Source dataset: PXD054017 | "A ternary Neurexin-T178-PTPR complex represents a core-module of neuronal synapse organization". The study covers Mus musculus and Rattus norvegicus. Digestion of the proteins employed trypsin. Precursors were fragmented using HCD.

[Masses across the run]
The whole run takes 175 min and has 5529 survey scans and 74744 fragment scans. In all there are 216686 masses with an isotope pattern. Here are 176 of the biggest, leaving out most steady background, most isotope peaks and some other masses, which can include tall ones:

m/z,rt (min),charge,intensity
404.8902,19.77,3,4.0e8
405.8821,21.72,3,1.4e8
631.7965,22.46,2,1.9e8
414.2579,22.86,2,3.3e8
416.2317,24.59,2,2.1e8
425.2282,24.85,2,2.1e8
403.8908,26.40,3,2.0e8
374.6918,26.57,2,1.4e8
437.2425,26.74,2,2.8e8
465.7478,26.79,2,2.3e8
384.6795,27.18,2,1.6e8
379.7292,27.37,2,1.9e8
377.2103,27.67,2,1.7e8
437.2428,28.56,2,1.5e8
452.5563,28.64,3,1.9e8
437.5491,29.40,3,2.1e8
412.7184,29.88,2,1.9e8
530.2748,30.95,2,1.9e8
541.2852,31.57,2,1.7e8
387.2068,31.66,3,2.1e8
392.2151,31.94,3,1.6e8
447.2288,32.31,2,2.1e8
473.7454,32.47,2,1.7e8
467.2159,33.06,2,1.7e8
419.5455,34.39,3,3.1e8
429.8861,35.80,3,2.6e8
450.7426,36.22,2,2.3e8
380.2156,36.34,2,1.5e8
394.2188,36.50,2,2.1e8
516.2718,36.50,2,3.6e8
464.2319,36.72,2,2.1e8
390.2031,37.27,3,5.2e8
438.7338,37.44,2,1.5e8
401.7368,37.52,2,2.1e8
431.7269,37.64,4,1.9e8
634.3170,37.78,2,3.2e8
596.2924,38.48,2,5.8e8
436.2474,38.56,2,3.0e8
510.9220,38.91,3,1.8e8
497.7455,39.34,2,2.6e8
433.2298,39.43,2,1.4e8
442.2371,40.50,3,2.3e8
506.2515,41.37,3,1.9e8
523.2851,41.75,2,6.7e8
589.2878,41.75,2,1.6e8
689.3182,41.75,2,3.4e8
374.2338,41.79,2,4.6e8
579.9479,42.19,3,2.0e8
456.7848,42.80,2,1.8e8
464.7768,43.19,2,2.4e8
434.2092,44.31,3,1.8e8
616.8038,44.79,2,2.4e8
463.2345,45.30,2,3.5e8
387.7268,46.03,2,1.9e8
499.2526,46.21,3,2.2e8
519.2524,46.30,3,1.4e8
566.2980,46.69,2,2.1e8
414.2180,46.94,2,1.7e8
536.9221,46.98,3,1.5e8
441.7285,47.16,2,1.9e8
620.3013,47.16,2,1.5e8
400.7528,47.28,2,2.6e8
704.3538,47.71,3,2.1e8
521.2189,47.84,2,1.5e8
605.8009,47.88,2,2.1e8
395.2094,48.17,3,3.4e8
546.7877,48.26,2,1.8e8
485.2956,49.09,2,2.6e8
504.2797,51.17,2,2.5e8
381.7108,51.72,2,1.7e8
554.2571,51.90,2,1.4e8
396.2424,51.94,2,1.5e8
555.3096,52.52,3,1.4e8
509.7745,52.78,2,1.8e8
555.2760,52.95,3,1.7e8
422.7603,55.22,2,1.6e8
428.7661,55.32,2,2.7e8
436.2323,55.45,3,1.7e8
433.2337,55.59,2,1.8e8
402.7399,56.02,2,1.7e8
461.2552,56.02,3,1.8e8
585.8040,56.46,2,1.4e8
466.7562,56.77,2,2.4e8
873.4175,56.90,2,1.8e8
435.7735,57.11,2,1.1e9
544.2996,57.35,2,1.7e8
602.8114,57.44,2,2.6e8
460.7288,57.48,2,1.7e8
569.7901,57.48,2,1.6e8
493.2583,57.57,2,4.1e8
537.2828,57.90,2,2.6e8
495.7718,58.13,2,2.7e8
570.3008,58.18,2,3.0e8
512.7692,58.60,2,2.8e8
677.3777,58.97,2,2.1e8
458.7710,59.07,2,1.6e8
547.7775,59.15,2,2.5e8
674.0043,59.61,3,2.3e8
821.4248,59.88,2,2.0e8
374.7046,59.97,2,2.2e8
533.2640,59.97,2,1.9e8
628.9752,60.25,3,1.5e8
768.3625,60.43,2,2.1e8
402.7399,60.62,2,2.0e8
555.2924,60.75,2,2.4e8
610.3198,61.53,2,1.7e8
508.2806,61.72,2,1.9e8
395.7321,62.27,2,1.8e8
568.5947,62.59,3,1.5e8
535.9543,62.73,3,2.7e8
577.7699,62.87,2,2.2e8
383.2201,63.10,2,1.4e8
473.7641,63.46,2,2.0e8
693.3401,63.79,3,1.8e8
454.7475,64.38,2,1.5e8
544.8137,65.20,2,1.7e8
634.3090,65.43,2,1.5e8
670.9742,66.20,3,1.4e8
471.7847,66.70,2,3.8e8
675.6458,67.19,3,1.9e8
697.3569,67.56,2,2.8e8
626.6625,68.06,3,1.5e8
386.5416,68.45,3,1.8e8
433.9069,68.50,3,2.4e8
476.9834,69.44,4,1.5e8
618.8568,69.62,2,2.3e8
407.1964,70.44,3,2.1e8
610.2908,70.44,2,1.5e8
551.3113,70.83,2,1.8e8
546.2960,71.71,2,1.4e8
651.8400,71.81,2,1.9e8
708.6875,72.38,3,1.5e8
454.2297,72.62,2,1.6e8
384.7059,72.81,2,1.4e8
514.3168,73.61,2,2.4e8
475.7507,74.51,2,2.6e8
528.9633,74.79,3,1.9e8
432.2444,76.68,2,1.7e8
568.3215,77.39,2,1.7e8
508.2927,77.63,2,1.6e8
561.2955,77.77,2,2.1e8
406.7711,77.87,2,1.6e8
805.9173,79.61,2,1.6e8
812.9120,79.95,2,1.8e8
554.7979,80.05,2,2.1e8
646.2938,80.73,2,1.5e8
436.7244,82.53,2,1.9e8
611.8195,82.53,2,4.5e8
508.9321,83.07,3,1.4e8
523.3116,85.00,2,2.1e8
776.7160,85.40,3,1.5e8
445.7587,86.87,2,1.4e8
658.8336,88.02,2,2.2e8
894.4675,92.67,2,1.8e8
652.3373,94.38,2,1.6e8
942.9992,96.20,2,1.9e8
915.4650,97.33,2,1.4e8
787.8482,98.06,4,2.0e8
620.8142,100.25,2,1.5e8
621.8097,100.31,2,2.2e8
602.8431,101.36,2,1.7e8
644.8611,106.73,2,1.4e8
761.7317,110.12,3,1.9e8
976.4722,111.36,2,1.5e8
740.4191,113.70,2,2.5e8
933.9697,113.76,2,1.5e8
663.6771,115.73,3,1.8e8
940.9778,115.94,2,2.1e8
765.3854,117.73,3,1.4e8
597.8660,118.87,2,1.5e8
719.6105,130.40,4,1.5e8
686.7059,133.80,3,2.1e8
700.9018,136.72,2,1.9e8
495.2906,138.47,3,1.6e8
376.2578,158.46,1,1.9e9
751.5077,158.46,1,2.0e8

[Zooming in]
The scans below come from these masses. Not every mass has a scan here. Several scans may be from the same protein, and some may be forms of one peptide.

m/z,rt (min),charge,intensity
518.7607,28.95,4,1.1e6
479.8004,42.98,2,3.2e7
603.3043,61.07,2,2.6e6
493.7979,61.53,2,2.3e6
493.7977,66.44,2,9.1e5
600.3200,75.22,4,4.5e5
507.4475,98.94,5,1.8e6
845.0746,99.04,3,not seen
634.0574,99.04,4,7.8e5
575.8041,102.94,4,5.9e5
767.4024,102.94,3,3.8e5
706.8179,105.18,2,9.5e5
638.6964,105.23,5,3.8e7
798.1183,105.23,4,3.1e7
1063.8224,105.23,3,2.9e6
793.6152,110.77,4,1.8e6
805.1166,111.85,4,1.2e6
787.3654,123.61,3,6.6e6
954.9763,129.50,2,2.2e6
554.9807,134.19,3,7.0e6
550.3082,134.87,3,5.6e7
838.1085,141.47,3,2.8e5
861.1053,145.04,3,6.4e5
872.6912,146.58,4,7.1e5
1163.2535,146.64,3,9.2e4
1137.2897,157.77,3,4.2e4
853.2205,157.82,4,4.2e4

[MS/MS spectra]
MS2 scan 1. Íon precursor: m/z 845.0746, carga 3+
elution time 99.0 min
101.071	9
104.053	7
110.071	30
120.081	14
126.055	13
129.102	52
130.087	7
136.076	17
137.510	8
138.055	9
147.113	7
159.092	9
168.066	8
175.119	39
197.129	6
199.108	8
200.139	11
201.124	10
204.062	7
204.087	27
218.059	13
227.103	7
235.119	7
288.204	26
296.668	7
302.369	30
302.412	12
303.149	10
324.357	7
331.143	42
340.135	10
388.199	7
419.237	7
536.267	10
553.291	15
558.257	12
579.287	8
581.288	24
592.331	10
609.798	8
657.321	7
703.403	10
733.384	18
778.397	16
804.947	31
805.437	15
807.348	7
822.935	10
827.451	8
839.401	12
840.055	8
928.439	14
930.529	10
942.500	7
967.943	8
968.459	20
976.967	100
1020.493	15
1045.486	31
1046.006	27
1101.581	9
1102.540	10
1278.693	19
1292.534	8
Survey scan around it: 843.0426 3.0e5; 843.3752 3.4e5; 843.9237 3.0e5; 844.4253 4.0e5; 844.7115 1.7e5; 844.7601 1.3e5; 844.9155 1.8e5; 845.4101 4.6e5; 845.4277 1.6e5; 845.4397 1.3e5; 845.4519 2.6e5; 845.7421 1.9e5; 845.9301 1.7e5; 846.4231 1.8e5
First choice: C(+57.02)GILHPGEDFLC(+57.02)LEGKDFNRR
Confidence in the match: probable
Source protein: Plasma membrane calcium-transporting ATPase 1 (Atp2b1, G5E829)
Labelled peaks:
110.07  imm. H
120.08  imm. F
175.12  y1
218.06  b2
296.67  y4^2
303.15  a3
331.14  b3
553.29  a5
581.29  b5
592.33  y4
839.40  parent-17^3
928.44  y15^2
968.46  y16-17^2
976.97  y16^2

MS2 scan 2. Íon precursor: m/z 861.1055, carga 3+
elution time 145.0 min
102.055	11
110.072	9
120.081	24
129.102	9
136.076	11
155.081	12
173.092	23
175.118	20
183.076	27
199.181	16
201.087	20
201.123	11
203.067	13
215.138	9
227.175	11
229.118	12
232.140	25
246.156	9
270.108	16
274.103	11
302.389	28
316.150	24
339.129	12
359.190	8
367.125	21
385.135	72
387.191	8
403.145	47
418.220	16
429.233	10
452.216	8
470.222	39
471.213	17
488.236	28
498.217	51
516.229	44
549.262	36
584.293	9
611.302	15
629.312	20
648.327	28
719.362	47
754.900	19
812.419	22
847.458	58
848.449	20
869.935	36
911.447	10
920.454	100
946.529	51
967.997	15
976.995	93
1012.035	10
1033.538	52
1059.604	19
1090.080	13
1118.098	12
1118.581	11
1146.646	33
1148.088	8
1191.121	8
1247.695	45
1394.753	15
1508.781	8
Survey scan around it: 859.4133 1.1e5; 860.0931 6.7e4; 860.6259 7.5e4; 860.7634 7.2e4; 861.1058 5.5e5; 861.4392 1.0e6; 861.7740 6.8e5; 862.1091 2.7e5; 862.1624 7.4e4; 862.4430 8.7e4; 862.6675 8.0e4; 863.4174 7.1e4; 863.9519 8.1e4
First choice: EASDIILTDDNFTSIVKAVMWGR
Confidence in the match: secure
Source protein: Plasma membrane calcium-transporting ATPase 1 (Atp2b1, G5E829) (or a close relative)
Labelled peaks:
102.06  a1
120.08  imm. F
173.09  a2
175.12  y1
183.08  b2-18
199.18  II-28 internal
201.09  b2
201.12  SI internal
203.07  SD internal
215.14  LT internal
227.18  II internal
229.12  DI internal
232.14  y2
270.11  b3-18
274.10  ASD internal
316.15  y5-17^2
385.14  b4-18
387.19  ASDI internal
403.15  b4
418.22  y3
429.23  SDII internal
488.24  a5
498.22  b5-18
516.23  b5
549.26  y4
611.30  b6-18
629.31  b6
648.33  y5
719.36  y6
754.90  y13^2
812.42  y14^2
847.46  y7
848.45  y7+i
869.94  y15^2
911.45  y16-18^2
920.45  y16^2
946.53  y8
968.00  y17-18^2
977.00  y17^2
1033.54  y18^2
1059.60  y9
1090.08  y19^2
1146.65  y10
1191.12  y21^2
1247.70  y11
1394.75  y12
1508.78  y13

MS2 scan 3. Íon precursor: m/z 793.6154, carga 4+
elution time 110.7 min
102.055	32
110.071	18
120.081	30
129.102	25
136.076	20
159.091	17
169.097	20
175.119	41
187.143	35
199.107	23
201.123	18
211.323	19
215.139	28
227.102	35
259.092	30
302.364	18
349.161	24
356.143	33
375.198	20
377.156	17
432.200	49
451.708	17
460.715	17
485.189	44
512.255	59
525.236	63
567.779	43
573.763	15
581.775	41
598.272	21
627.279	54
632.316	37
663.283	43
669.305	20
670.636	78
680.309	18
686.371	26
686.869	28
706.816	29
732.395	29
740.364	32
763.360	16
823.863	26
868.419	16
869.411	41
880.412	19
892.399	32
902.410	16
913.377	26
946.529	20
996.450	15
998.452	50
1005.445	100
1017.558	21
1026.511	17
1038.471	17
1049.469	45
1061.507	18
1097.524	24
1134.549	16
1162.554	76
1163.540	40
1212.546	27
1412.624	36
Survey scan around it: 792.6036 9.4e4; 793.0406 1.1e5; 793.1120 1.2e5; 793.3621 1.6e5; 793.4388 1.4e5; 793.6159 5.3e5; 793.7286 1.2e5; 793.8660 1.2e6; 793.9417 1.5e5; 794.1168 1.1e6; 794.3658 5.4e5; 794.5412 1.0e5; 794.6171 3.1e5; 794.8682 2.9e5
First choice: EAGHGT(-18.01)QKEEIPEEELAEDVEEIDHAER
Confidence in the match: outside chance
Competing matches: EAGHGTQKE(-18.01)EIPEEELAEDVEEIDHAER (outside chance); E(-18.01)AGHGTQKEEIPEEELAEDVEEIDHAER (outside chance)
Localization is not certain.
Source protein: Plasma membrane calcium-transporting ATPase 1 (Atp2b1, G5E829), if the peptide is right
Labelled peaks for the leading candidate:
102.06  a1
110.07  imm. H
175.12  y1
199.11  PE-28 internal
227.10  PE internal
259.09  EE internal
356.14  PEE internal
375.20  y3
377.16  b4-18
451.71  b9-18^2
460.72  b9^2
485.19  PEEE internal
512.26  y4
525.24  b10^2
581.78  b11^2
598.27  PEEEL internal
627.28  y5
663.28  b7
669.31  PEEELA internal
670.64  y17^3
706.82  y12^2
740.36  y6
763.36  y13^2
823.86  b15^2
869.41  y7
880.41  b16^2
892.40  y15^2
902.41  b9-18
996.45  y17-18^2
998.45  y8
1005.45  y17^2
1049.47  b10
1097.52  y9
1134.55  a11
1162.55  b11
1163.54  b11+i
1212.55  y10
1412.62  y12

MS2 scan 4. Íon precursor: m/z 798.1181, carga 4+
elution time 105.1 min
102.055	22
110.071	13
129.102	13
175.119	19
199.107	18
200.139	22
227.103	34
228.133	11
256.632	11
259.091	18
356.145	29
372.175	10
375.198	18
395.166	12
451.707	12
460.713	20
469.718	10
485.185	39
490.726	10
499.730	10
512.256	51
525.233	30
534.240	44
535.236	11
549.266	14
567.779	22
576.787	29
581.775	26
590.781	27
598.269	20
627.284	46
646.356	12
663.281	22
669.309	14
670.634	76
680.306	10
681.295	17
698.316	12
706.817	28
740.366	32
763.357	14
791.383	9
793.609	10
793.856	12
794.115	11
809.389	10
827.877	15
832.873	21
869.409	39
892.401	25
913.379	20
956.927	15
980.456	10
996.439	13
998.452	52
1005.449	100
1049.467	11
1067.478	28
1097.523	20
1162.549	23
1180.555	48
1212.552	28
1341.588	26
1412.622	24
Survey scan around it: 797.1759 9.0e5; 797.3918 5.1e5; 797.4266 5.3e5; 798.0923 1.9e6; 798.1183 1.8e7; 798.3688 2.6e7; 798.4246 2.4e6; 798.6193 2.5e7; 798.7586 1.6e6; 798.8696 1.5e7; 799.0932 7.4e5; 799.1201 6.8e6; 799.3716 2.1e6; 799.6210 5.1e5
First choice: EAGHGTQKEEIPEEELAEDVEEIDHAER
Confidence in the match: secure
Source protein: Plasma membrane calcium-transporting ATPase 1 (Atp2b1, G5E829)
Labelled peaks:
102.06  a1
110.07  imm. H
175.12  y1
199.11  PE-28 internal
227.10  PE internal
256.63  y4^2
259.09  EE internal
356.15  PEE internal
372.18  EEI internal
375.20  y3
395.17  b4
460.71  b9-18^2
469.72  b9^2
485.19  PEEE internal
490.73  y8-18^2
499.73  y8^2
512.26  y4
525.23  b10-18^2
534.24  b10^2
549.27  y9^2
581.78  b11-18^2
590.78  b11^2
598.27  y10-17^2
627.28  y5
663.28  b7-18
669.31  PEEELA internal
670.63  y17^3
681.30  b7
698.32  b19^3
706.82  y12^2
740.37  y6
763.36  y13^2
791.38  b8-18
793.61  parent-18^4
793.86  parent-17^4
794.12  parent-17^4+i
809.39  b8
827.88  y14^2
832.87  b15^2
869.41  y7
892.40  y15^2
956.93  y16^2
996.44  y17-18^2
998.45  y8
1005.45  y17^2
1049.47  b10-18
1067.48  b10
1097.52  y9
1162.55  b11-18
1180.56  b11
1212.55  y10
1341.59  y11
1412.62  y12

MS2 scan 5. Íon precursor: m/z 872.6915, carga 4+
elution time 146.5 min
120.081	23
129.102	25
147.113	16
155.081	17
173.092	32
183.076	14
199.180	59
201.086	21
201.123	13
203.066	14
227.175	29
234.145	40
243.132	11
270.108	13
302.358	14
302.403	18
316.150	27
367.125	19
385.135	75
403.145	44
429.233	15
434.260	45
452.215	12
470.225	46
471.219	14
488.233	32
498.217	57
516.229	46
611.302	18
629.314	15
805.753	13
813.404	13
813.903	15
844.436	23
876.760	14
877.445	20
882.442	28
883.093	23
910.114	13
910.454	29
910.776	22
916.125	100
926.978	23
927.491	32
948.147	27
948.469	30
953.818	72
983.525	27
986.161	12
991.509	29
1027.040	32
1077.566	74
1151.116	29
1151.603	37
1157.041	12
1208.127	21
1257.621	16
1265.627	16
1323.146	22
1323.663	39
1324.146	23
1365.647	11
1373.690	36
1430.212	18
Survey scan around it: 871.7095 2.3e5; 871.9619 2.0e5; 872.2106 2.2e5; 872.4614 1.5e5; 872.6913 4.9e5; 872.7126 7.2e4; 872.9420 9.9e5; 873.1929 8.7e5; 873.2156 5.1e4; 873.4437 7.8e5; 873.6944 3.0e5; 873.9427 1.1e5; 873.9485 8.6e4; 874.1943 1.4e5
Compared with scan 2, this peptide measures about 906.44 Da heavier. Recurring here: scan 2's b2, b4, b5 and b6. Shifted by that mass, divided by the ion's charge: scan 2's y13^2 to 1208.13 (y21^2 here), y14^2 to 1265.63 (y22^2 here), y15^2 to 1323.15 (y23^2 here), y16^2 to 1373.69 (y24^2 here), y17^2 to 1430.21 (y25^2 here).
First choice: EASDIILTDDNFTSIVKAVMWGRNVYDSISK
Confidence in the match: secure
Source protein: Plasma membrane calcium-transporting ATPase 1 (Atp2b1, G5E829) (or a close relative)
Labelled peaks:
120.08  imm. F
129.10  y1-18
147.11  y1
173.09  a2
183.08  b2-18
199.18  II-28 internal
201.09  b2
201.12  SI internal
203.07  SD internal
227.18  II internal
234.15  y2
270.11  b3-18
316.15  SDI internal
385.14  b4-18
403.15  b4
429.23  SDII internal
434.26  y4
488.23  a5
498.22  b5-18
516.23  b5
611.30  b6-18
629.31  b6
805.75  y21^3
813.40  y14^2
813.90  y14^2+i
877.45  y15^2
882.44  y23^3
916.13  y24^3
926.98  y16^2
927.49  y16^2+i
953.82  y25^3
983.53  y17^2
991.51  y26^3
1027.04  y18^2
1077.57  y19^2
1151.12  y20^2
1151.60  y20^2+i
1208.13  y21^2
1265.63  y22^2
1323.15  y23^2
1323.66  y23^2+i
1324.15  y23^2+2i
1373.69  y24^2
1430.21  y25^2

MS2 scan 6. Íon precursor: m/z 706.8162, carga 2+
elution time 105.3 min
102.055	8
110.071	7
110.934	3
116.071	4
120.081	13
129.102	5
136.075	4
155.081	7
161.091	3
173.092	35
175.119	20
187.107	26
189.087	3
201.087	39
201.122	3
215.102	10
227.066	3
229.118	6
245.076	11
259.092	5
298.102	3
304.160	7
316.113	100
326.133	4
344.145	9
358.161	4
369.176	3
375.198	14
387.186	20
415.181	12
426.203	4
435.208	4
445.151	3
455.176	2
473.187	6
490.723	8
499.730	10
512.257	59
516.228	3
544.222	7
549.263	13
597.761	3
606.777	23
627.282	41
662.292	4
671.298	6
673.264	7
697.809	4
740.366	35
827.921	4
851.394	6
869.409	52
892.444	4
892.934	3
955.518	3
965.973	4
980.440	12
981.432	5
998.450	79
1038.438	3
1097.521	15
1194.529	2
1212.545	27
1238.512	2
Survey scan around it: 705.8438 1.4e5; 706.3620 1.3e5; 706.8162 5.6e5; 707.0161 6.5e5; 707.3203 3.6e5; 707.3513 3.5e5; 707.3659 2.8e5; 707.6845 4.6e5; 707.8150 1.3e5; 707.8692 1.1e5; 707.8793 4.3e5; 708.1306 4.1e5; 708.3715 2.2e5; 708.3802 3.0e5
Compared with scan 4, the neutral mass is about 1776.83 Da lighter. Shared peaks include that scan's y5, y6, y7, y8, y8^2, y9, y9^2 and y10.
First choice: AEDVEEIDHAER
Confidence in the match: secure
Source protein: Plasma membrane calcium-transporting ATPase 1 (Atp2b1, G5E829)
Labelled peaks:
102.06  imm. E
110.07  imm. H
173.09  a2
175.12  y1
187.11  DV-28 internal
201.09  b2
201.12  VE-28 internal
215.10  DV internal
227.07  ED-18 internal
229.12  VE internal
245.08  ED internal
259.09  EE internal
298.10  b3-18
304.16  y2
316.11  b3
326.13  EDV-18 internal
344.15  EDV internal
358.16  VEE internal
375.20  y3
387.19  a4
415.18  b4
426.20  y7-18^2
435.21  y7^2
473.19  EDVE internal
490.72  y8-18^2
499.73  y8^2
512.26  y4
516.23  a5
544.22  b5
549.26  y9^2
606.78  y10^2
627.28  y5
662.29  y11-18^2
671.30  y11^2
673.26  b6
697.81  parent-18^2
740.37  y6
851.39  y7-18
869.41  y7
980.44  y8-18
981.43  y8-17
998.45  y8
1038.44  b9
1097.52  y9
1194.53  y10-18
1212.55  y10
1238.51  b11

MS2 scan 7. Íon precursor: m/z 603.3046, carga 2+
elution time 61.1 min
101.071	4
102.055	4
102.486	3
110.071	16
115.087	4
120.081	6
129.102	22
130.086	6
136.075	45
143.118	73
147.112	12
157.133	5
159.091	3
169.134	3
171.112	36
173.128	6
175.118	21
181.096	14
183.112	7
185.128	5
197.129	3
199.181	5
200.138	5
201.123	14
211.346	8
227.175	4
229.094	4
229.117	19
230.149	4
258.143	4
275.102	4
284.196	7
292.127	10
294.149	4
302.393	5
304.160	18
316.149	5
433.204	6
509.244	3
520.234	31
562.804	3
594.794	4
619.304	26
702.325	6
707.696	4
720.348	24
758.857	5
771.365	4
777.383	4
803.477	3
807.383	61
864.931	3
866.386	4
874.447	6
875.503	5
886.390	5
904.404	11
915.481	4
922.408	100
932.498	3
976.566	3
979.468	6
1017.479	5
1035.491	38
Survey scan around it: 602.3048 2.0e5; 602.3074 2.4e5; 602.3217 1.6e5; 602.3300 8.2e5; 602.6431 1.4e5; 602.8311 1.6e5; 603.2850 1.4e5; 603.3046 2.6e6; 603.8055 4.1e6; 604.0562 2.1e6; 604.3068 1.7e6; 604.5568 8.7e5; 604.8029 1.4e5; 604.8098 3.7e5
First choice: GIIDSTVSEQ(+0.98)R
Confidence in the match: secure
Source protein: Plasma membrane calcium-transporting ATPase 1 (Atp2b1, G5E829)
Labelled peaks:
102.06  imm. E
143.12  a2
171.11  b2
173.13  TV-28 internal
175.12  y1
183.11  TV-18 internal
199.18  II-28 internal
201.12  TV internal
227.18  II internal
229.12  ID internal
284.20  b3
304.16  y2
316.15  IDS internal
433.20  y3
509.24  y9-18^2
520.23  y4
594.79  parent-17^2
619.30  y5
720.35  y6
807.38  y7
904.40  y8-18
922.41  y8
1017.48  y9-18
1035.49  y9

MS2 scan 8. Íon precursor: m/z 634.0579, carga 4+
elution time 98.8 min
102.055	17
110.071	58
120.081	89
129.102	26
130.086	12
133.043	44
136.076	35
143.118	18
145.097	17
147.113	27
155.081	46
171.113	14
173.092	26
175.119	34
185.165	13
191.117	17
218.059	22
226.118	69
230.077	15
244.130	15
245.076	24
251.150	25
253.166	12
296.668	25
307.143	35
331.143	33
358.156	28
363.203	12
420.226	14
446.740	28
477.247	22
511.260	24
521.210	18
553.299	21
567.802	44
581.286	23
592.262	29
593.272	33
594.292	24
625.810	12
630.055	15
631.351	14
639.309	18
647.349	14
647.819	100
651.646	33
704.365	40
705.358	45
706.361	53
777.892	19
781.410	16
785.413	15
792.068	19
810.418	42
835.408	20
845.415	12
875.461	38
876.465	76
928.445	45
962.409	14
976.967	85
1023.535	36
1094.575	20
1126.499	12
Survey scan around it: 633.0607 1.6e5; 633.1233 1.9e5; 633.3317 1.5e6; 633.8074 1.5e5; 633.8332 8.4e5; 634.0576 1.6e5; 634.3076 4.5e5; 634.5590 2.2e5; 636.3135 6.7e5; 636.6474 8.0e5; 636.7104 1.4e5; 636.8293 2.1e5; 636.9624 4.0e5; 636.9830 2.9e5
Same neutral mass as scan 1, at another charge and at about the same time. Recurring here: that scan's b2, b3, b5, y1, y4^2, y15^2 and y16^2.
First choice: C(+57.02)GILHPGEDFLC(+57.02)LEGKDFNRR
Confidence in the match: secure
Source protein: Plasma membrane calcium-transporting ATPase 1 (Atp2b1, G5E829)
Labelled peaks:
102.06  imm. E
110.07  imm. H
120.08  imm. F
133.04  a1
143.12  GI-28 internal
155.08  PG internal
171.11  GI internal
175.12  y1
218.06  b2
244.13  KD internal
245.08  ED internal
251.15  LH internal
296.67  y4^2
331.14  b3
446.74  y7^2
511.26  y8^2
553.30  a5
567.80  y9^2
581.29  b5
639.31  y10-17^2
647.82  y10^2
651.65  y16^3
704.37  y11^2
777.89  y12^2
835.41  y13^2
928.45  y15^2
976.97  y16^2
1126.50  b10

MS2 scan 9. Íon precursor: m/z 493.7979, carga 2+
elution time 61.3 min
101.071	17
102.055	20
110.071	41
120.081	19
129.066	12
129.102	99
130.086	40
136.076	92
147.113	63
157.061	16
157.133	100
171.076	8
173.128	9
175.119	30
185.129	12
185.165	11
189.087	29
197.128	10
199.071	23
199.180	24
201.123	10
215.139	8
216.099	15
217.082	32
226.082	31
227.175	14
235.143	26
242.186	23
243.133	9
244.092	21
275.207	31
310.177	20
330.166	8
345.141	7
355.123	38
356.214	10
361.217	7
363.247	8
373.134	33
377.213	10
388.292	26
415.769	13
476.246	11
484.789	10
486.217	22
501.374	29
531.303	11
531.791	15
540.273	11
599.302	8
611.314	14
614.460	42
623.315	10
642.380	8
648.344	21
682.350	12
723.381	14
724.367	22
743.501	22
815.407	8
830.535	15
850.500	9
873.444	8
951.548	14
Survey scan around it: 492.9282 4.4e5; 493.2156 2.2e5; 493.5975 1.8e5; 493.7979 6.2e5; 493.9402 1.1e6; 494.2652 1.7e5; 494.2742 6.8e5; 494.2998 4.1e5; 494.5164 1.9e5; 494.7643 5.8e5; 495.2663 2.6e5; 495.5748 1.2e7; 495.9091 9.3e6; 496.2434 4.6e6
First choice: (+27.99)-GASEIILKK
Confidence in the match: uncertain
Competing matches: (+27.99)-GASEILLKK (uncertain)
These differ only by I and L, which have the same mass.
Source protein: Plasma membrane calcium-transporting ATPase 1 (Atp2b1, G5E829) (or a close relative)
Labelled peaks for the leading candidate:
102.06  imm. E
129.07  a2
129.10  y1-18
130.09  y1-17
147.11  y1
157.06  b2
216.10  a3
226.08  b3-18
244.09  b3
275.21  y2
330.17  SEI internal
345.14  a4
355.12  b4-18
356.21  EII internal
363.25  y6-18^2
373.13  b4
388.29  y3
415.77  y7^2
484.79  parent-18^2
486.22  b5
501.37  y4
599.30  b6
614.46  y5
743.50  y6
830.54  y7

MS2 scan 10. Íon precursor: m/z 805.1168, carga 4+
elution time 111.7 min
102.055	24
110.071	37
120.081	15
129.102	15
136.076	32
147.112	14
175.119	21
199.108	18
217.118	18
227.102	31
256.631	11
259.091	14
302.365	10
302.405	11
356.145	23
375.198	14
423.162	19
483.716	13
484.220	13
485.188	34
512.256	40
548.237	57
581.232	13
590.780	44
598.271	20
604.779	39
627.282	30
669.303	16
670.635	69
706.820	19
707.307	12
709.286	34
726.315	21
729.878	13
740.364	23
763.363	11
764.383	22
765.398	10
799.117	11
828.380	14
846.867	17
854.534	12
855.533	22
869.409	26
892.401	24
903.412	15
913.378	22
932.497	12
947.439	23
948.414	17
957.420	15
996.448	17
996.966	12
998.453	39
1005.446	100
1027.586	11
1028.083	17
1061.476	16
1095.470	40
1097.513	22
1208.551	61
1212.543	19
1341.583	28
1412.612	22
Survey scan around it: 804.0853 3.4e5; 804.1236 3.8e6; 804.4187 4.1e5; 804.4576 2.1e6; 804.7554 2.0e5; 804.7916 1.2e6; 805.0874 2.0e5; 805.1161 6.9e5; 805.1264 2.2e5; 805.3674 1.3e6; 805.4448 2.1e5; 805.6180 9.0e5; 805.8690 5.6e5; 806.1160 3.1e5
Relative to scan 4, the neutral mass is about 27.99 Da heavier. Shared peaks include scan 4's y10, y11, y12, y12^2, y13^2, y15^2, y17^2 and y17^3. Moved by the same mass, divided by the ion's charge: scan 4's b4 to 423.16, b7 to 709.29, b9^2 to 483.72, b10 to 1095.47, b10^2 to 548.24.
First choice: (+27.99)-EAGHGTQKEEIPEEELAEDVEEIDHAER
Confidence in the match: probable
Source protein: Plasma membrane calcium-transporting ATPase 1 (Atp2b1, G5E829)
Labelled peaks:
102.06  imm. E
110.07  imm. H
175.12  y1
199.11  PE-28 internal
227.10  PE internal
256.63  y4^2
259.09  EE internal
356.15  PEE internal
375.20  y3
423.16  b4
483.72  b9^2
484.22  b9^2+i
485.19  PEEE internal
512.26  y4
548.24  b10^2
581.23  b6
598.27  y10-17^2
604.78  b11^2
627.28  y5
669.30  b18^3
670.64  y17^3
706.82  y12^2
709.29  b7
740.36  y6
763.36  y13^2
846.87  b15^2
869.41  y7
892.40  y15^2
903.41  b16^2
948.41  b25^3
996.45  y17-18^2
996.97  y17-18^2+i
998.45  y8
1005.45  y17^2
1095.47  b10
1097.51  y9
1208.55  b11
1212.54  y10
1341.58  y11
1412.61  y12

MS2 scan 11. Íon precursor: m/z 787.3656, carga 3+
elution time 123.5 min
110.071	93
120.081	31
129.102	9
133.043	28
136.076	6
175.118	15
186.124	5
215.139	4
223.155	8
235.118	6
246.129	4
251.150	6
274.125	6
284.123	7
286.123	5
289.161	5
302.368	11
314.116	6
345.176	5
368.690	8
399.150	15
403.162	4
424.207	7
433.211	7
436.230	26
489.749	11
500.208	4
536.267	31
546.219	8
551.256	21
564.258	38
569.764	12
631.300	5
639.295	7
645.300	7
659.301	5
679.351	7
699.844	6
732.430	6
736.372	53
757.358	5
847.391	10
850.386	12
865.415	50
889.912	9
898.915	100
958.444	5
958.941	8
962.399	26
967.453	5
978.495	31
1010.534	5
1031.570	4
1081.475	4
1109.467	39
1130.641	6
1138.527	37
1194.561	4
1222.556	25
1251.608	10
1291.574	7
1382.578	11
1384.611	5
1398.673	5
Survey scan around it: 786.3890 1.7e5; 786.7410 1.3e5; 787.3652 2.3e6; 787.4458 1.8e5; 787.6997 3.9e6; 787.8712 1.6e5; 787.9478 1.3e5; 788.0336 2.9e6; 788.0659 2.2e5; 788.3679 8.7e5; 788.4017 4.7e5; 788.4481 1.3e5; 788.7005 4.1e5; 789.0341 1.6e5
First choice: C(+39.99)GILHPGEDFLC(+57.02)LEGKDFNR
Confidence in the match: favoured
Source protein: Plasma membrane calcium-transporting ATPase 1 (Atp2b1, G5E829), if the peptide is right
Labelled peaks:
110.07  imm. H
120.08  imm. F
133.04  imm. C(cam)
175.12  y1
186.12  GK internal
223.16  LH-28 internal
235.12  HP internal
246.13  LC(+57.02)-28 internal
251.15  LH internal
274.13  LC(+57.02) internal
284.12  PGE internal
286.12  a3
289.16  y2
314.12  b3
368.69  y6^2
399.15  PGED internal
403.16  C(+57.02)LE internal
433.21  y7^2
436.23  y3
489.75  y8^2
536.27  a5
546.22  PGEDF internal
551.26  y4
564.26  b5
569.76  y9^2
659.30  PGEDFL internal
679.35  y5
699.84  y11^2
736.37  y6
757.36  y12^2
850.39  y14^2
865.42  y7
889.91  y15-18^2
898.92  y15^2
958.44  y16-18^2
958.94  y16-18^2+i
962.40  b9
967.45  y16^2
978.50  y8
1081.48  a10
1109.47  b10
1138.53  y9
1194.56  a11
1222.56  b11
1251.61  y10
1382.58  b12
1398.67  y11

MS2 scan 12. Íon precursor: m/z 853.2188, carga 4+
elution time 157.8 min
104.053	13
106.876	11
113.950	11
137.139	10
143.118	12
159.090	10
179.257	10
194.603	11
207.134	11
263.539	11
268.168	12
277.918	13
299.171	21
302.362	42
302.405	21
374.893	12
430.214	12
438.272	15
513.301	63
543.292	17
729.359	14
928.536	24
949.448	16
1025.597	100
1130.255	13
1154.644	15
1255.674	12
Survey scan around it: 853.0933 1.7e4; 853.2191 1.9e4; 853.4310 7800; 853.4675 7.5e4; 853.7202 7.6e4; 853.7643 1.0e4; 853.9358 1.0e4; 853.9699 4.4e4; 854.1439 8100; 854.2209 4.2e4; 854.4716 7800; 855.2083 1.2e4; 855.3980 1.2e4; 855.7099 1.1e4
First choice: AVQMLWVNLIMDTLASLALATEPPTESLLLR
Confidence in the match: probable
Source protein: Plasma membrane calcium-transporting ATPase 1 (Atp2b1, G5E829)
Labelled peaks:
104.05  imm. M
143.12  a2
159.09  imm. W
299.17  b3
430.21  b4
513.30  y9^2
543.29  b5
729.36  b6
928.54  y8
1025.60  y9
1154.64  y10
1255.67  y11

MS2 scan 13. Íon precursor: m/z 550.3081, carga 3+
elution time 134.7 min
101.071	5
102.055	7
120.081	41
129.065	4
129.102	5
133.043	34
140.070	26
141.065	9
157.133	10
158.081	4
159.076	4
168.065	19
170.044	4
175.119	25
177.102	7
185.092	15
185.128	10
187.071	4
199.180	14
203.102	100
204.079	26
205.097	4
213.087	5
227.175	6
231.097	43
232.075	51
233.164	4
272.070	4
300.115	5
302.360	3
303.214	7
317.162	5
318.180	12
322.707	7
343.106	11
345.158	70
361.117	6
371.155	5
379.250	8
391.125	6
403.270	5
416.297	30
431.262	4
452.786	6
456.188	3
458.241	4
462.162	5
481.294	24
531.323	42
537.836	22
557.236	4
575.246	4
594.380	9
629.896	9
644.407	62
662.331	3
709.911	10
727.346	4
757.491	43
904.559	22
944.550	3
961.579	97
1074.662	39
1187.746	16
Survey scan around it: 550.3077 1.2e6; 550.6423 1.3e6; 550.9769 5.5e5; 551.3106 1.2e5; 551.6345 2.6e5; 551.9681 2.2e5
First choice: TEC(+57.02)ALLGFLLDLKR
Confidence in the match: uncertain
Competing matches: TEC(+57.02)ALLGFILDLKR (uncertain)
These differ only by I and L, which have the same mass.
Source protein: Plasma membrane calcium-transporting ATPase 1 (Atp2b1, G5E829) (or a close relative)
Labelled peaks for the leading candidate:
102.06  imm. E
120.08  imm. F
133.04  imm. C(cam)
157.13  AL-28 internal
175.12  y1
177.10  GF-28 internal
185.13  AL internal
199.18  LL-28 internal
203.10  a2
204.08  C(+57.02)A-28 internal
205.10  GF internal
213.09  b2-18
227.18  LL internal
231.10  b2
232.08  C(+57.02)A internal
303.21  y2
318.18  LGF internal
322.71  y5^2
343.11  EC(+57.02)A-18 internal
345.16  C(+57.02)AL internal
361.12  EC(+57.02)A internal
379.25  y6^2
391.13  b3
416.30  y3
431.26  LLGF internal
452.79  y7^2
458.24  C(+57.02)ALL internal
462.16  b4
481.29  y8^2
531.32  y4
537.84  y9^2
557.24  b5-18
575.25  b5
594.38  y10^2
629.90  y11^2
644.41  y5
709.91  y12^2
727.35  b7-18
757.49  y6
904.56  y7
944.55  y8-17
961.58  y8
1074.66  y9
1187.75  y10

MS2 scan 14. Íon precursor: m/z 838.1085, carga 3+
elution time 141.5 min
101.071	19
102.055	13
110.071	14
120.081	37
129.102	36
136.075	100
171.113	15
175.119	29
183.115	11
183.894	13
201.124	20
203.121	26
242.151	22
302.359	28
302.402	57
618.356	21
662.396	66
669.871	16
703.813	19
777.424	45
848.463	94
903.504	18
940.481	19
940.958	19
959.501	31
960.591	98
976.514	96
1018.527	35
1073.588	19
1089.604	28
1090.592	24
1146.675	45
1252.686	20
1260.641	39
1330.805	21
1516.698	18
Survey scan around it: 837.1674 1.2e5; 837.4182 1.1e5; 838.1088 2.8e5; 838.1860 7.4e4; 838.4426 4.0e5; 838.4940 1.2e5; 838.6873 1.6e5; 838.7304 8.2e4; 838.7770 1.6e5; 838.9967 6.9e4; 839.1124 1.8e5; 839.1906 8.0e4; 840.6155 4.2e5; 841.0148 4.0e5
First choice: KQTFLGLDDLEYLQADFNLLR
Confidence in the match: secure
Source protein: SLIT and NTRK-like protein 1 (Slitrk1, Q810C1)
Labelled peaks:
101.07  imm. Q
102.06  imm. E
120.08  b2-18^2
136.08  imm. Y
171.11  LG internal
175.12  y1
242.15  LQ internal
618.36  b5
662.40  y5
777.42  y6
848.46  y7
903.50  b8
959.50  y8-17
976.51  y8
1018.53  b9
1089.60  y9
1090.59  y9+i
1252.69  y10
1260.64  b11

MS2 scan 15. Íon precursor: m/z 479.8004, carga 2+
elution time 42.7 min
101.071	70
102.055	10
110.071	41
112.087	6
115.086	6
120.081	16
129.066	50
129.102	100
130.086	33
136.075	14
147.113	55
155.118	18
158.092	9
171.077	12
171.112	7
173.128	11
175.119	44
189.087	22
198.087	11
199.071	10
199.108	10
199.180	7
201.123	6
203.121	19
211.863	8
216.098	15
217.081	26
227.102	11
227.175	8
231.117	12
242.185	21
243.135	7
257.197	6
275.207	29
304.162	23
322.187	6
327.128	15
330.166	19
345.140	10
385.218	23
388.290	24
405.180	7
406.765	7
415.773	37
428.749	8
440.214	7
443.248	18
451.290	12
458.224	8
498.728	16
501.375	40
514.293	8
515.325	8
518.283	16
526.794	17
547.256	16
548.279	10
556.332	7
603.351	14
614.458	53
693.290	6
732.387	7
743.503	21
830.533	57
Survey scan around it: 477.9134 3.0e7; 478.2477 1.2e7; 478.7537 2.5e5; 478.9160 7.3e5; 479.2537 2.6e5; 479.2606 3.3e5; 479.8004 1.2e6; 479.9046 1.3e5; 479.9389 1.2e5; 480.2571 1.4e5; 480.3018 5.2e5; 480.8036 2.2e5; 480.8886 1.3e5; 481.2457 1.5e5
First choice: GASEIILKK
Confidence in the match: uncertain
Competing matches: GASEILLKK (uncertain)
These differ only by I and L, which have the same mass.
Source protein: Plasma membrane calcium-transporting ATPase 1 (Atp2b1, G5E829) (or a close relative)
Labelled peaks for the leading candidate:
101.07  a2
102.06  imm. E
129.07  b2
129.10  y1-18
130.09  y1-17
147.11  y1
189.09  SE-28 internal
198.09  b3-18
199.07  SE-18 internal
199.18  II-28 internal
216.10  b3
217.08  SE internal
227.18  II internal
242.19  LK internal
243.14  EI internal
257.20  y2-18
275.21  y2
327.13  b4-18
330.17  SEI internal
345.14  b4
388.29  y3
406.77  y7-18^2
415.77  y7^2
440.21  b5-18
443.25  SEII internal
451.29  y8^2
458.22  b5
501.38  y4
614.46  y5
743.50  y6
830.53  y7

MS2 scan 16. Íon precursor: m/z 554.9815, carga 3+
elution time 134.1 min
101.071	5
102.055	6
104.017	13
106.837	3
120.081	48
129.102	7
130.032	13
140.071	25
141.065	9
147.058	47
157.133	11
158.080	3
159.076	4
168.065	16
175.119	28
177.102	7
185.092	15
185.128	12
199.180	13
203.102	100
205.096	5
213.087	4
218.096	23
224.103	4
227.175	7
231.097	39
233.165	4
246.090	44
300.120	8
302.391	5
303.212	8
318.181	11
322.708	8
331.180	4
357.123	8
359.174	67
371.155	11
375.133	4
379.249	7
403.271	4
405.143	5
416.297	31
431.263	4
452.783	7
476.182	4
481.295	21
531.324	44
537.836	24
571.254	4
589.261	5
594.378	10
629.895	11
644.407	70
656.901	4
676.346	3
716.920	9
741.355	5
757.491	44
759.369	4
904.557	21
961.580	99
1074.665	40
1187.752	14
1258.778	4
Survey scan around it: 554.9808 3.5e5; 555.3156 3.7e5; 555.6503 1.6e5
First choice: TEC(+71.04)ALLGFLLDLKR
Confidence in the match: uncertain
Competing matches: TEC(+71.04)ALLGFILDLKR (uncertain)
These differ only by I and L, which have the same mass.
Source protein: Plasma membrane calcium-transporting ATPase 1 (Atp2b1, G5E829) (or a close relative)
Labelled peaks for the leading candidate:
102.06  imm. E
120.08  imm. F
157.13  AL-28 internal
175.12  y1
177.10  GF-28 internal
185.13  AL internal
199.18  LL-28 internal
203.10  a2
205.10  GF internal
213.09  b2-18
218.10  C(+71.04)A-28 internal
227.18  LL internal
231.10  b2
246.09  C(+71.04)A internal
303.21  y2
318.18  LGF internal
322.71  y5^2
357.12  EC(+71.04)A-18 internal
359.17  C(+71.04)AL internal
375.13  EC(+71.04)A internal
379.25  y6^2
405.14  b3
416.30  y3
431.26  LLGF internal
452.78  y7^2
476.18  b4
481.30  y8^2
531.32  y4
537.84  y9^2
571.25  b5-18
589.26  b5
594.38  y10^2
629.90  y11^2
644.41  y5
716.92  y12^2
741.36  b7-18
757.49  y6
759.37  b7
904.56  y7
961.58  y8
1074.67  y9
1187.75  y10
1258.78  y11

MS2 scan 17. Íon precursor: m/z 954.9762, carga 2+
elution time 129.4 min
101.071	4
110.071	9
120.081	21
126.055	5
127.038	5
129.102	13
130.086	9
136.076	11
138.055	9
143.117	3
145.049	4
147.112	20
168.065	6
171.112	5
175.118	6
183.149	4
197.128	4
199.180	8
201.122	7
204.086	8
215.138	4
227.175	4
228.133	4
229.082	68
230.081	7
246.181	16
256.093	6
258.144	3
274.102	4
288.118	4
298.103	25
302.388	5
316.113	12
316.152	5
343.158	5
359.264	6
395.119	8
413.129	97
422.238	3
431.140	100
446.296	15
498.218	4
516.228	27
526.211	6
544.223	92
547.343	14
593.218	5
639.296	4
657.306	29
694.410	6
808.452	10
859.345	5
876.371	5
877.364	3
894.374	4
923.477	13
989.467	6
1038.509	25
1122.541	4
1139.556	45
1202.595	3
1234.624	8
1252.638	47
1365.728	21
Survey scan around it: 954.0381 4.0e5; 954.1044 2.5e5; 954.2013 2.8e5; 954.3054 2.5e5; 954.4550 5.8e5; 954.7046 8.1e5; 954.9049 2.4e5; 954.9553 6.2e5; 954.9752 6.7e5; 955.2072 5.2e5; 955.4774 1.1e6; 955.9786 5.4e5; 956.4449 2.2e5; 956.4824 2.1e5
First choice: (+27.99)-EASDIILTDDNFTSIVK
Confidence in the match: probable
Source protein: Plasma membrane calcium-transporting ATPase 1 (Atp2b1, G5E829) (or a close relative)
Labelled peaks:
120.08  imm. F
129.10  y1-18
130.09  y1-17
147.11  y1
197.13  LT-18 internal
199.18  II-28 internal
201.12  SI internal
215.14  LT internal
227.18  II internal
229.08  b2
230.08  DN internal
246.18  y2
256.09  ASD-18 internal
274.10  ASD internal
288.12  a3
298.10  b3-18
316.11  b3
316.15  SDI internal
359.26  y3
413.13  b4-18
431.14  b4
446.30  y4
516.23  a5
526.21  b5-18
544.22  b5
547.34  y5
639.30  b6-18
657.31  b6
694.41  y6
808.45  y7
923.48  y8
1038.51  y9
1139.56  y10
1234.62  y11-18
1252.64  y11
1365.73  y12

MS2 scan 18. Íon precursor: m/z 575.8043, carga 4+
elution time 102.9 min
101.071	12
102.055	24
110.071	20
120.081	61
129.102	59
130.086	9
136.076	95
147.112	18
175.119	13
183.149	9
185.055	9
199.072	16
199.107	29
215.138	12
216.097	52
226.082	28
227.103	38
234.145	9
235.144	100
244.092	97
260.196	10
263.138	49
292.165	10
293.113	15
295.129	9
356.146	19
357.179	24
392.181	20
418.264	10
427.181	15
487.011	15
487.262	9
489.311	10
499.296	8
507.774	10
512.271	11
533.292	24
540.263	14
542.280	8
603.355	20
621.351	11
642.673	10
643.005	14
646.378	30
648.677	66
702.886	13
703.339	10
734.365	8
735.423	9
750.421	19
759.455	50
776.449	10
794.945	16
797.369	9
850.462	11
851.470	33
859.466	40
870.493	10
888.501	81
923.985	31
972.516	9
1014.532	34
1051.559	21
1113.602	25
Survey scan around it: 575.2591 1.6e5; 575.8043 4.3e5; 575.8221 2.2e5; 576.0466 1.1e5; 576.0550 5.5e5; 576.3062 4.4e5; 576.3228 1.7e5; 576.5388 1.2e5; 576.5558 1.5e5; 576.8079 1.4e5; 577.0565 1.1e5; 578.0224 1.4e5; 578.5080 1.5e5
First choice: NEIPEEALYKVYTFNSVRK
Confidence in the match: secure
Source protein: Plasma membrane calcium-transporting ATPase 1 (Atp2b1, G5E829)
Labelled peaks:
102.06  imm. E
120.08  imm. F
129.10  y1-18
130.09  y1-17
136.08  imm. Y
147.11  y1
199.11  PE-28 internal
216.10  a2
226.08  b2-18
227.10  PE internal
235.14  VY-28 internal
244.09  b2
263.14  VY internal
292.17  YK internal
356.15  PEE internal
357.18  b3
427.18  PEEA internal
489.31  y4
507.77  y8^2
540.26  PEEAL internal
603.36  y5
621.35  y10^2
648.68  y16^3
702.89  y11^2
750.42  y6
794.95  y13^2
850.46  y14-18^2
851.47  y7
859.47  y14^2
923.99  y15^2
972.52  y16^2
1014.53  y8
1113.60  y9

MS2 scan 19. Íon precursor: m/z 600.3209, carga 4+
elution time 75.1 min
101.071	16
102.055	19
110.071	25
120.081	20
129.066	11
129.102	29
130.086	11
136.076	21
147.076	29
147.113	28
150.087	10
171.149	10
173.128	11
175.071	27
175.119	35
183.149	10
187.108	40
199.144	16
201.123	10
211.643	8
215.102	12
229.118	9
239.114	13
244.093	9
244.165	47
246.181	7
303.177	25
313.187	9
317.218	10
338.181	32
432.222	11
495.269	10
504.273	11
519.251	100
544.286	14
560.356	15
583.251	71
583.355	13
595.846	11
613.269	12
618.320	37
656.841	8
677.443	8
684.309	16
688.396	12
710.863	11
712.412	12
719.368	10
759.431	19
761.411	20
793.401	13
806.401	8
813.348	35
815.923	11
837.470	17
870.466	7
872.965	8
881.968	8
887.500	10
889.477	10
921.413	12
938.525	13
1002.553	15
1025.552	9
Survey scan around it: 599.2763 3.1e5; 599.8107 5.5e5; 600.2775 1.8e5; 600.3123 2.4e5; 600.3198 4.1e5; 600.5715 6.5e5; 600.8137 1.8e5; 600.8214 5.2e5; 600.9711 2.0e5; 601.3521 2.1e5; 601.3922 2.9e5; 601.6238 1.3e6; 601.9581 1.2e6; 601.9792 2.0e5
First choice: SSPTDKHTLVKGIIDSTVSEQR
Confidence in the match: probable
Source protein: Plasma membrane calcium-transporting ATPase 1 (Atp2b1, G5E829)
Labelled peaks:
101.07  imm. Q
102.06  imm. E
110.07  imm. H
147.08  a2
175.07  b2
175.12  y1
303.18  y2
432.22  y3
519.25  y4
618.32  y5
719.37  y6
806.40  y7
881.97  b17-18^2

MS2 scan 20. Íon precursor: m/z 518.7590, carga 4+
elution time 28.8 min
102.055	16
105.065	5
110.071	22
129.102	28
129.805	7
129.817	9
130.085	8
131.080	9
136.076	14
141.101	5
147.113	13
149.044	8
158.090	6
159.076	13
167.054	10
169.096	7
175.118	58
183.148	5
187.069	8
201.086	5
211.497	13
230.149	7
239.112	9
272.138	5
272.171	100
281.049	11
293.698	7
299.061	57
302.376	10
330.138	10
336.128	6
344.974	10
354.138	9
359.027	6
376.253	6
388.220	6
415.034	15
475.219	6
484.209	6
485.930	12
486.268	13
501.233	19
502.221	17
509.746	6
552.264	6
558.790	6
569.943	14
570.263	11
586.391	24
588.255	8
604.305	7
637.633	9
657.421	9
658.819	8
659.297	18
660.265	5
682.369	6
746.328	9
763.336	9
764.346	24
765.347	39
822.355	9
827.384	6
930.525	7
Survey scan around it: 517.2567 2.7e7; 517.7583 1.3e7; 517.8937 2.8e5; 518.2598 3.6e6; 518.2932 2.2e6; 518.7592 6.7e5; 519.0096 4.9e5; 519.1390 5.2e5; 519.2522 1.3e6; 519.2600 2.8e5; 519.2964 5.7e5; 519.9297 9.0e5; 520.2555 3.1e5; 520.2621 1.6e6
First choice: ASGDKEAPAEGEGSEAPITKK
Confidence in the match: secure
Source protein: SH3 and PX domain-containing protein 2A (Sh3pxd2a, O89032)
Labelled peaks:
102.06  imm. E
129.10  y1-18
130.09  y1-17
131.08  a2
147.11  y1
159.08  b2
293.70  y5^2
376.25  y3
558.79  y11^2
570.26  b6-18
586.39  y5
588.26  b6
657.42  y6
658.82  y13^2
659.30  b7
827.38  b9
930.53  y9

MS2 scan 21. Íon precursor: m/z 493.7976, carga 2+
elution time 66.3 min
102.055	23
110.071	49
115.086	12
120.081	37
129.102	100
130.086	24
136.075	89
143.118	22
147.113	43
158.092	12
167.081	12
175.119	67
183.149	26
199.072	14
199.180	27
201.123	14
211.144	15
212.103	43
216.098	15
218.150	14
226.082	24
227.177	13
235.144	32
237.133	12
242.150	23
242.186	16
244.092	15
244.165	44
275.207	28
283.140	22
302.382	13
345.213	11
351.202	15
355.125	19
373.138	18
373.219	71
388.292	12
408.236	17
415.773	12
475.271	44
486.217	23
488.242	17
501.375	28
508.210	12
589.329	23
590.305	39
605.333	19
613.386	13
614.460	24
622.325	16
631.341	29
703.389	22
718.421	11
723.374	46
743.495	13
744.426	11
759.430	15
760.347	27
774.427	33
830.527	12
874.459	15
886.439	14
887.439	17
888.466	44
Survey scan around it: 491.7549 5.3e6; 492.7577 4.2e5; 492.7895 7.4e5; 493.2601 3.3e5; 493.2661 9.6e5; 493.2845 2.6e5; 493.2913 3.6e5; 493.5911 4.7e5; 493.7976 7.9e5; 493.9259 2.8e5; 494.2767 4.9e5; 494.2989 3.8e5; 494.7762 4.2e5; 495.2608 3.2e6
First choice: unassigned

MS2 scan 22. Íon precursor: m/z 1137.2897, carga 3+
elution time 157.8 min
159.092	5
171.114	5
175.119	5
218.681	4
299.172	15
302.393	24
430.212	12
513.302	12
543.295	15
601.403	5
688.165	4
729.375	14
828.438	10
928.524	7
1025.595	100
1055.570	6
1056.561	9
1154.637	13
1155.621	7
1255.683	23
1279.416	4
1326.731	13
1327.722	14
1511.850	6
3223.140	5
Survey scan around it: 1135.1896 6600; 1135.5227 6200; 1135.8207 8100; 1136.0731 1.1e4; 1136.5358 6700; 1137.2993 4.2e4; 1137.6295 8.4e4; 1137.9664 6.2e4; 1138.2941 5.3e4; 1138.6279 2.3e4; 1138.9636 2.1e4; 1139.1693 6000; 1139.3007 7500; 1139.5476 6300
Same neutral mass as scan 12, at another charge and at about the same time. The peaks in common include that scan's b3, b4, b5, b6, y9, y9^2, y10 and y11.
First choice: AVQMLWVNLIMDTLASLALATEPPTESLLLR
Confidence in the match: probable
Source protein: Plasma membrane calcium-transporting ATPase 1 (Atp2b1, G5E829)
Labelled peaks:
159.09  imm. W
171.11  b2
175.12  y1
299.17  b3
430.21  b4
513.30  y9^2
543.30  b5
601.40  y5
729.38  b6
828.44  b7
1025.60  y9
1055.57  b9
1154.64  y10
1255.68  y11
1326.73  y12
1327.72  y12+i

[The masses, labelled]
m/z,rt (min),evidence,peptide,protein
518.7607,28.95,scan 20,ASGDKEAPAEGEGSEAPITKK,Sh3pxd2a
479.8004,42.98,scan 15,GASEIILKK (I or L uncertain),Atp2b1 (or a close relative)
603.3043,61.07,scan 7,GIIDSTVSEQ(+0.98)R,Atp2b1
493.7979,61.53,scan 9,(+27.99)-GASEIILKK (I or L uncertain),Atp2b1 (or a close relative)
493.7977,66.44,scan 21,unlabelled,-
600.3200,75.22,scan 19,SSPTDKHTLVKGIIDSTVSEQR,Atp2b1
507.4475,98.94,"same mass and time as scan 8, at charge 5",C(+57.02)GILHPGEDFLC(+57.02)LEGKDFNRR,Atp2b1
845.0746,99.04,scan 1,C(+57.02)GILHPGEDFLC(+57.02)LEGKDFNRR,Atp2b1
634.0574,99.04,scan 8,C(+57.02)GILHPGEDFLC(+57.02)LEGKDFNRR,Atp2b1
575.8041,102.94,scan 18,NEIPEEALYKVYTFNSVRK,Atp2b1
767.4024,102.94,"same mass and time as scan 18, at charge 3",NEIPEEALYKVYTFNSVRK,Atp2b1
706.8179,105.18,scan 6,AEDVEEIDHAER,Atp2b1
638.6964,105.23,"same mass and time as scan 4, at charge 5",EAGHGTQKEEIPEEELAEDVEEIDHAER,Atp2b1
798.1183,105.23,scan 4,EAGHGTQKEEIPEEELAEDVEEIDHAER,Atp2b1
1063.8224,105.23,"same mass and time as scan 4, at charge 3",EAGHGTQKEEIPEEELAEDVEEIDHAER,Atp2b1
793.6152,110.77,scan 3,EAGHGT(-18.01)QKEEIPEEELAEDVEEIDHAER (only a guess),"Atp2b1, if the peptide is right"
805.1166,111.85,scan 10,(+27.99)-EAGHGTQKEEIPEEELAEDVEEIDHAER,Atp2b1
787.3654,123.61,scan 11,C(+39.99)GILHPGEDFLC(+57.02)LEGKDFNR (uncertain),"Atp2b1, if the peptide is right"
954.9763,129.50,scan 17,(+27.99)-EASDIILTDDNFTSIVK,Atp2b1 (or a close relative)
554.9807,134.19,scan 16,TEC(+71.04)ALLGFLLDLKR (I or L uncertain),Atp2b1 (or a close relative)
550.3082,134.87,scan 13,TEC(+57.02)ALLGFLLDLKR (I or L uncertain),Atp2b1 (or a close relative)
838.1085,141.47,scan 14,KQTFLGLDDLEYLQADFNLLR,Slitrk1
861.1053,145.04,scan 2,EASDIILTDDNFTSIVKAVMWGR,Atp2b1 (or a close relative)
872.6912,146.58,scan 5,EASDIILTDDNFTSIVKAVMWGRNVYDSISK,Atp2b1 (or a close relative)
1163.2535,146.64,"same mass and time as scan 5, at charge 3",EASDIILTDDNFTSIVKAVMWGRNVYDSISK,Atp2b1 (or a close relative)
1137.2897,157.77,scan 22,AVQMLWVNLIMDTLASLALATEPPTESLLLR,Atp2b1
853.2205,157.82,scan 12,AVQMLWVNLIMDTLASLALATEPPTESLLLR,Atp2b1

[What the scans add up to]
- Scans 1, 2, 4, 5, 6, 7, 8, 9, 10, 12, 13, 15, 16, 17, 18, 19 and 22: 12 peptides of Plasma membrane calcium-transporting ATPase 1 (Atp2b1, G5E829). These scans cover residues 545-558, 565-583, 602-610, 722-742, 768-789, 824-854, 884-914 and 1071-1098 of its 1220 residues. 5 of the peptides could also come from a close relative. Scans 3 and 11 may belong here too.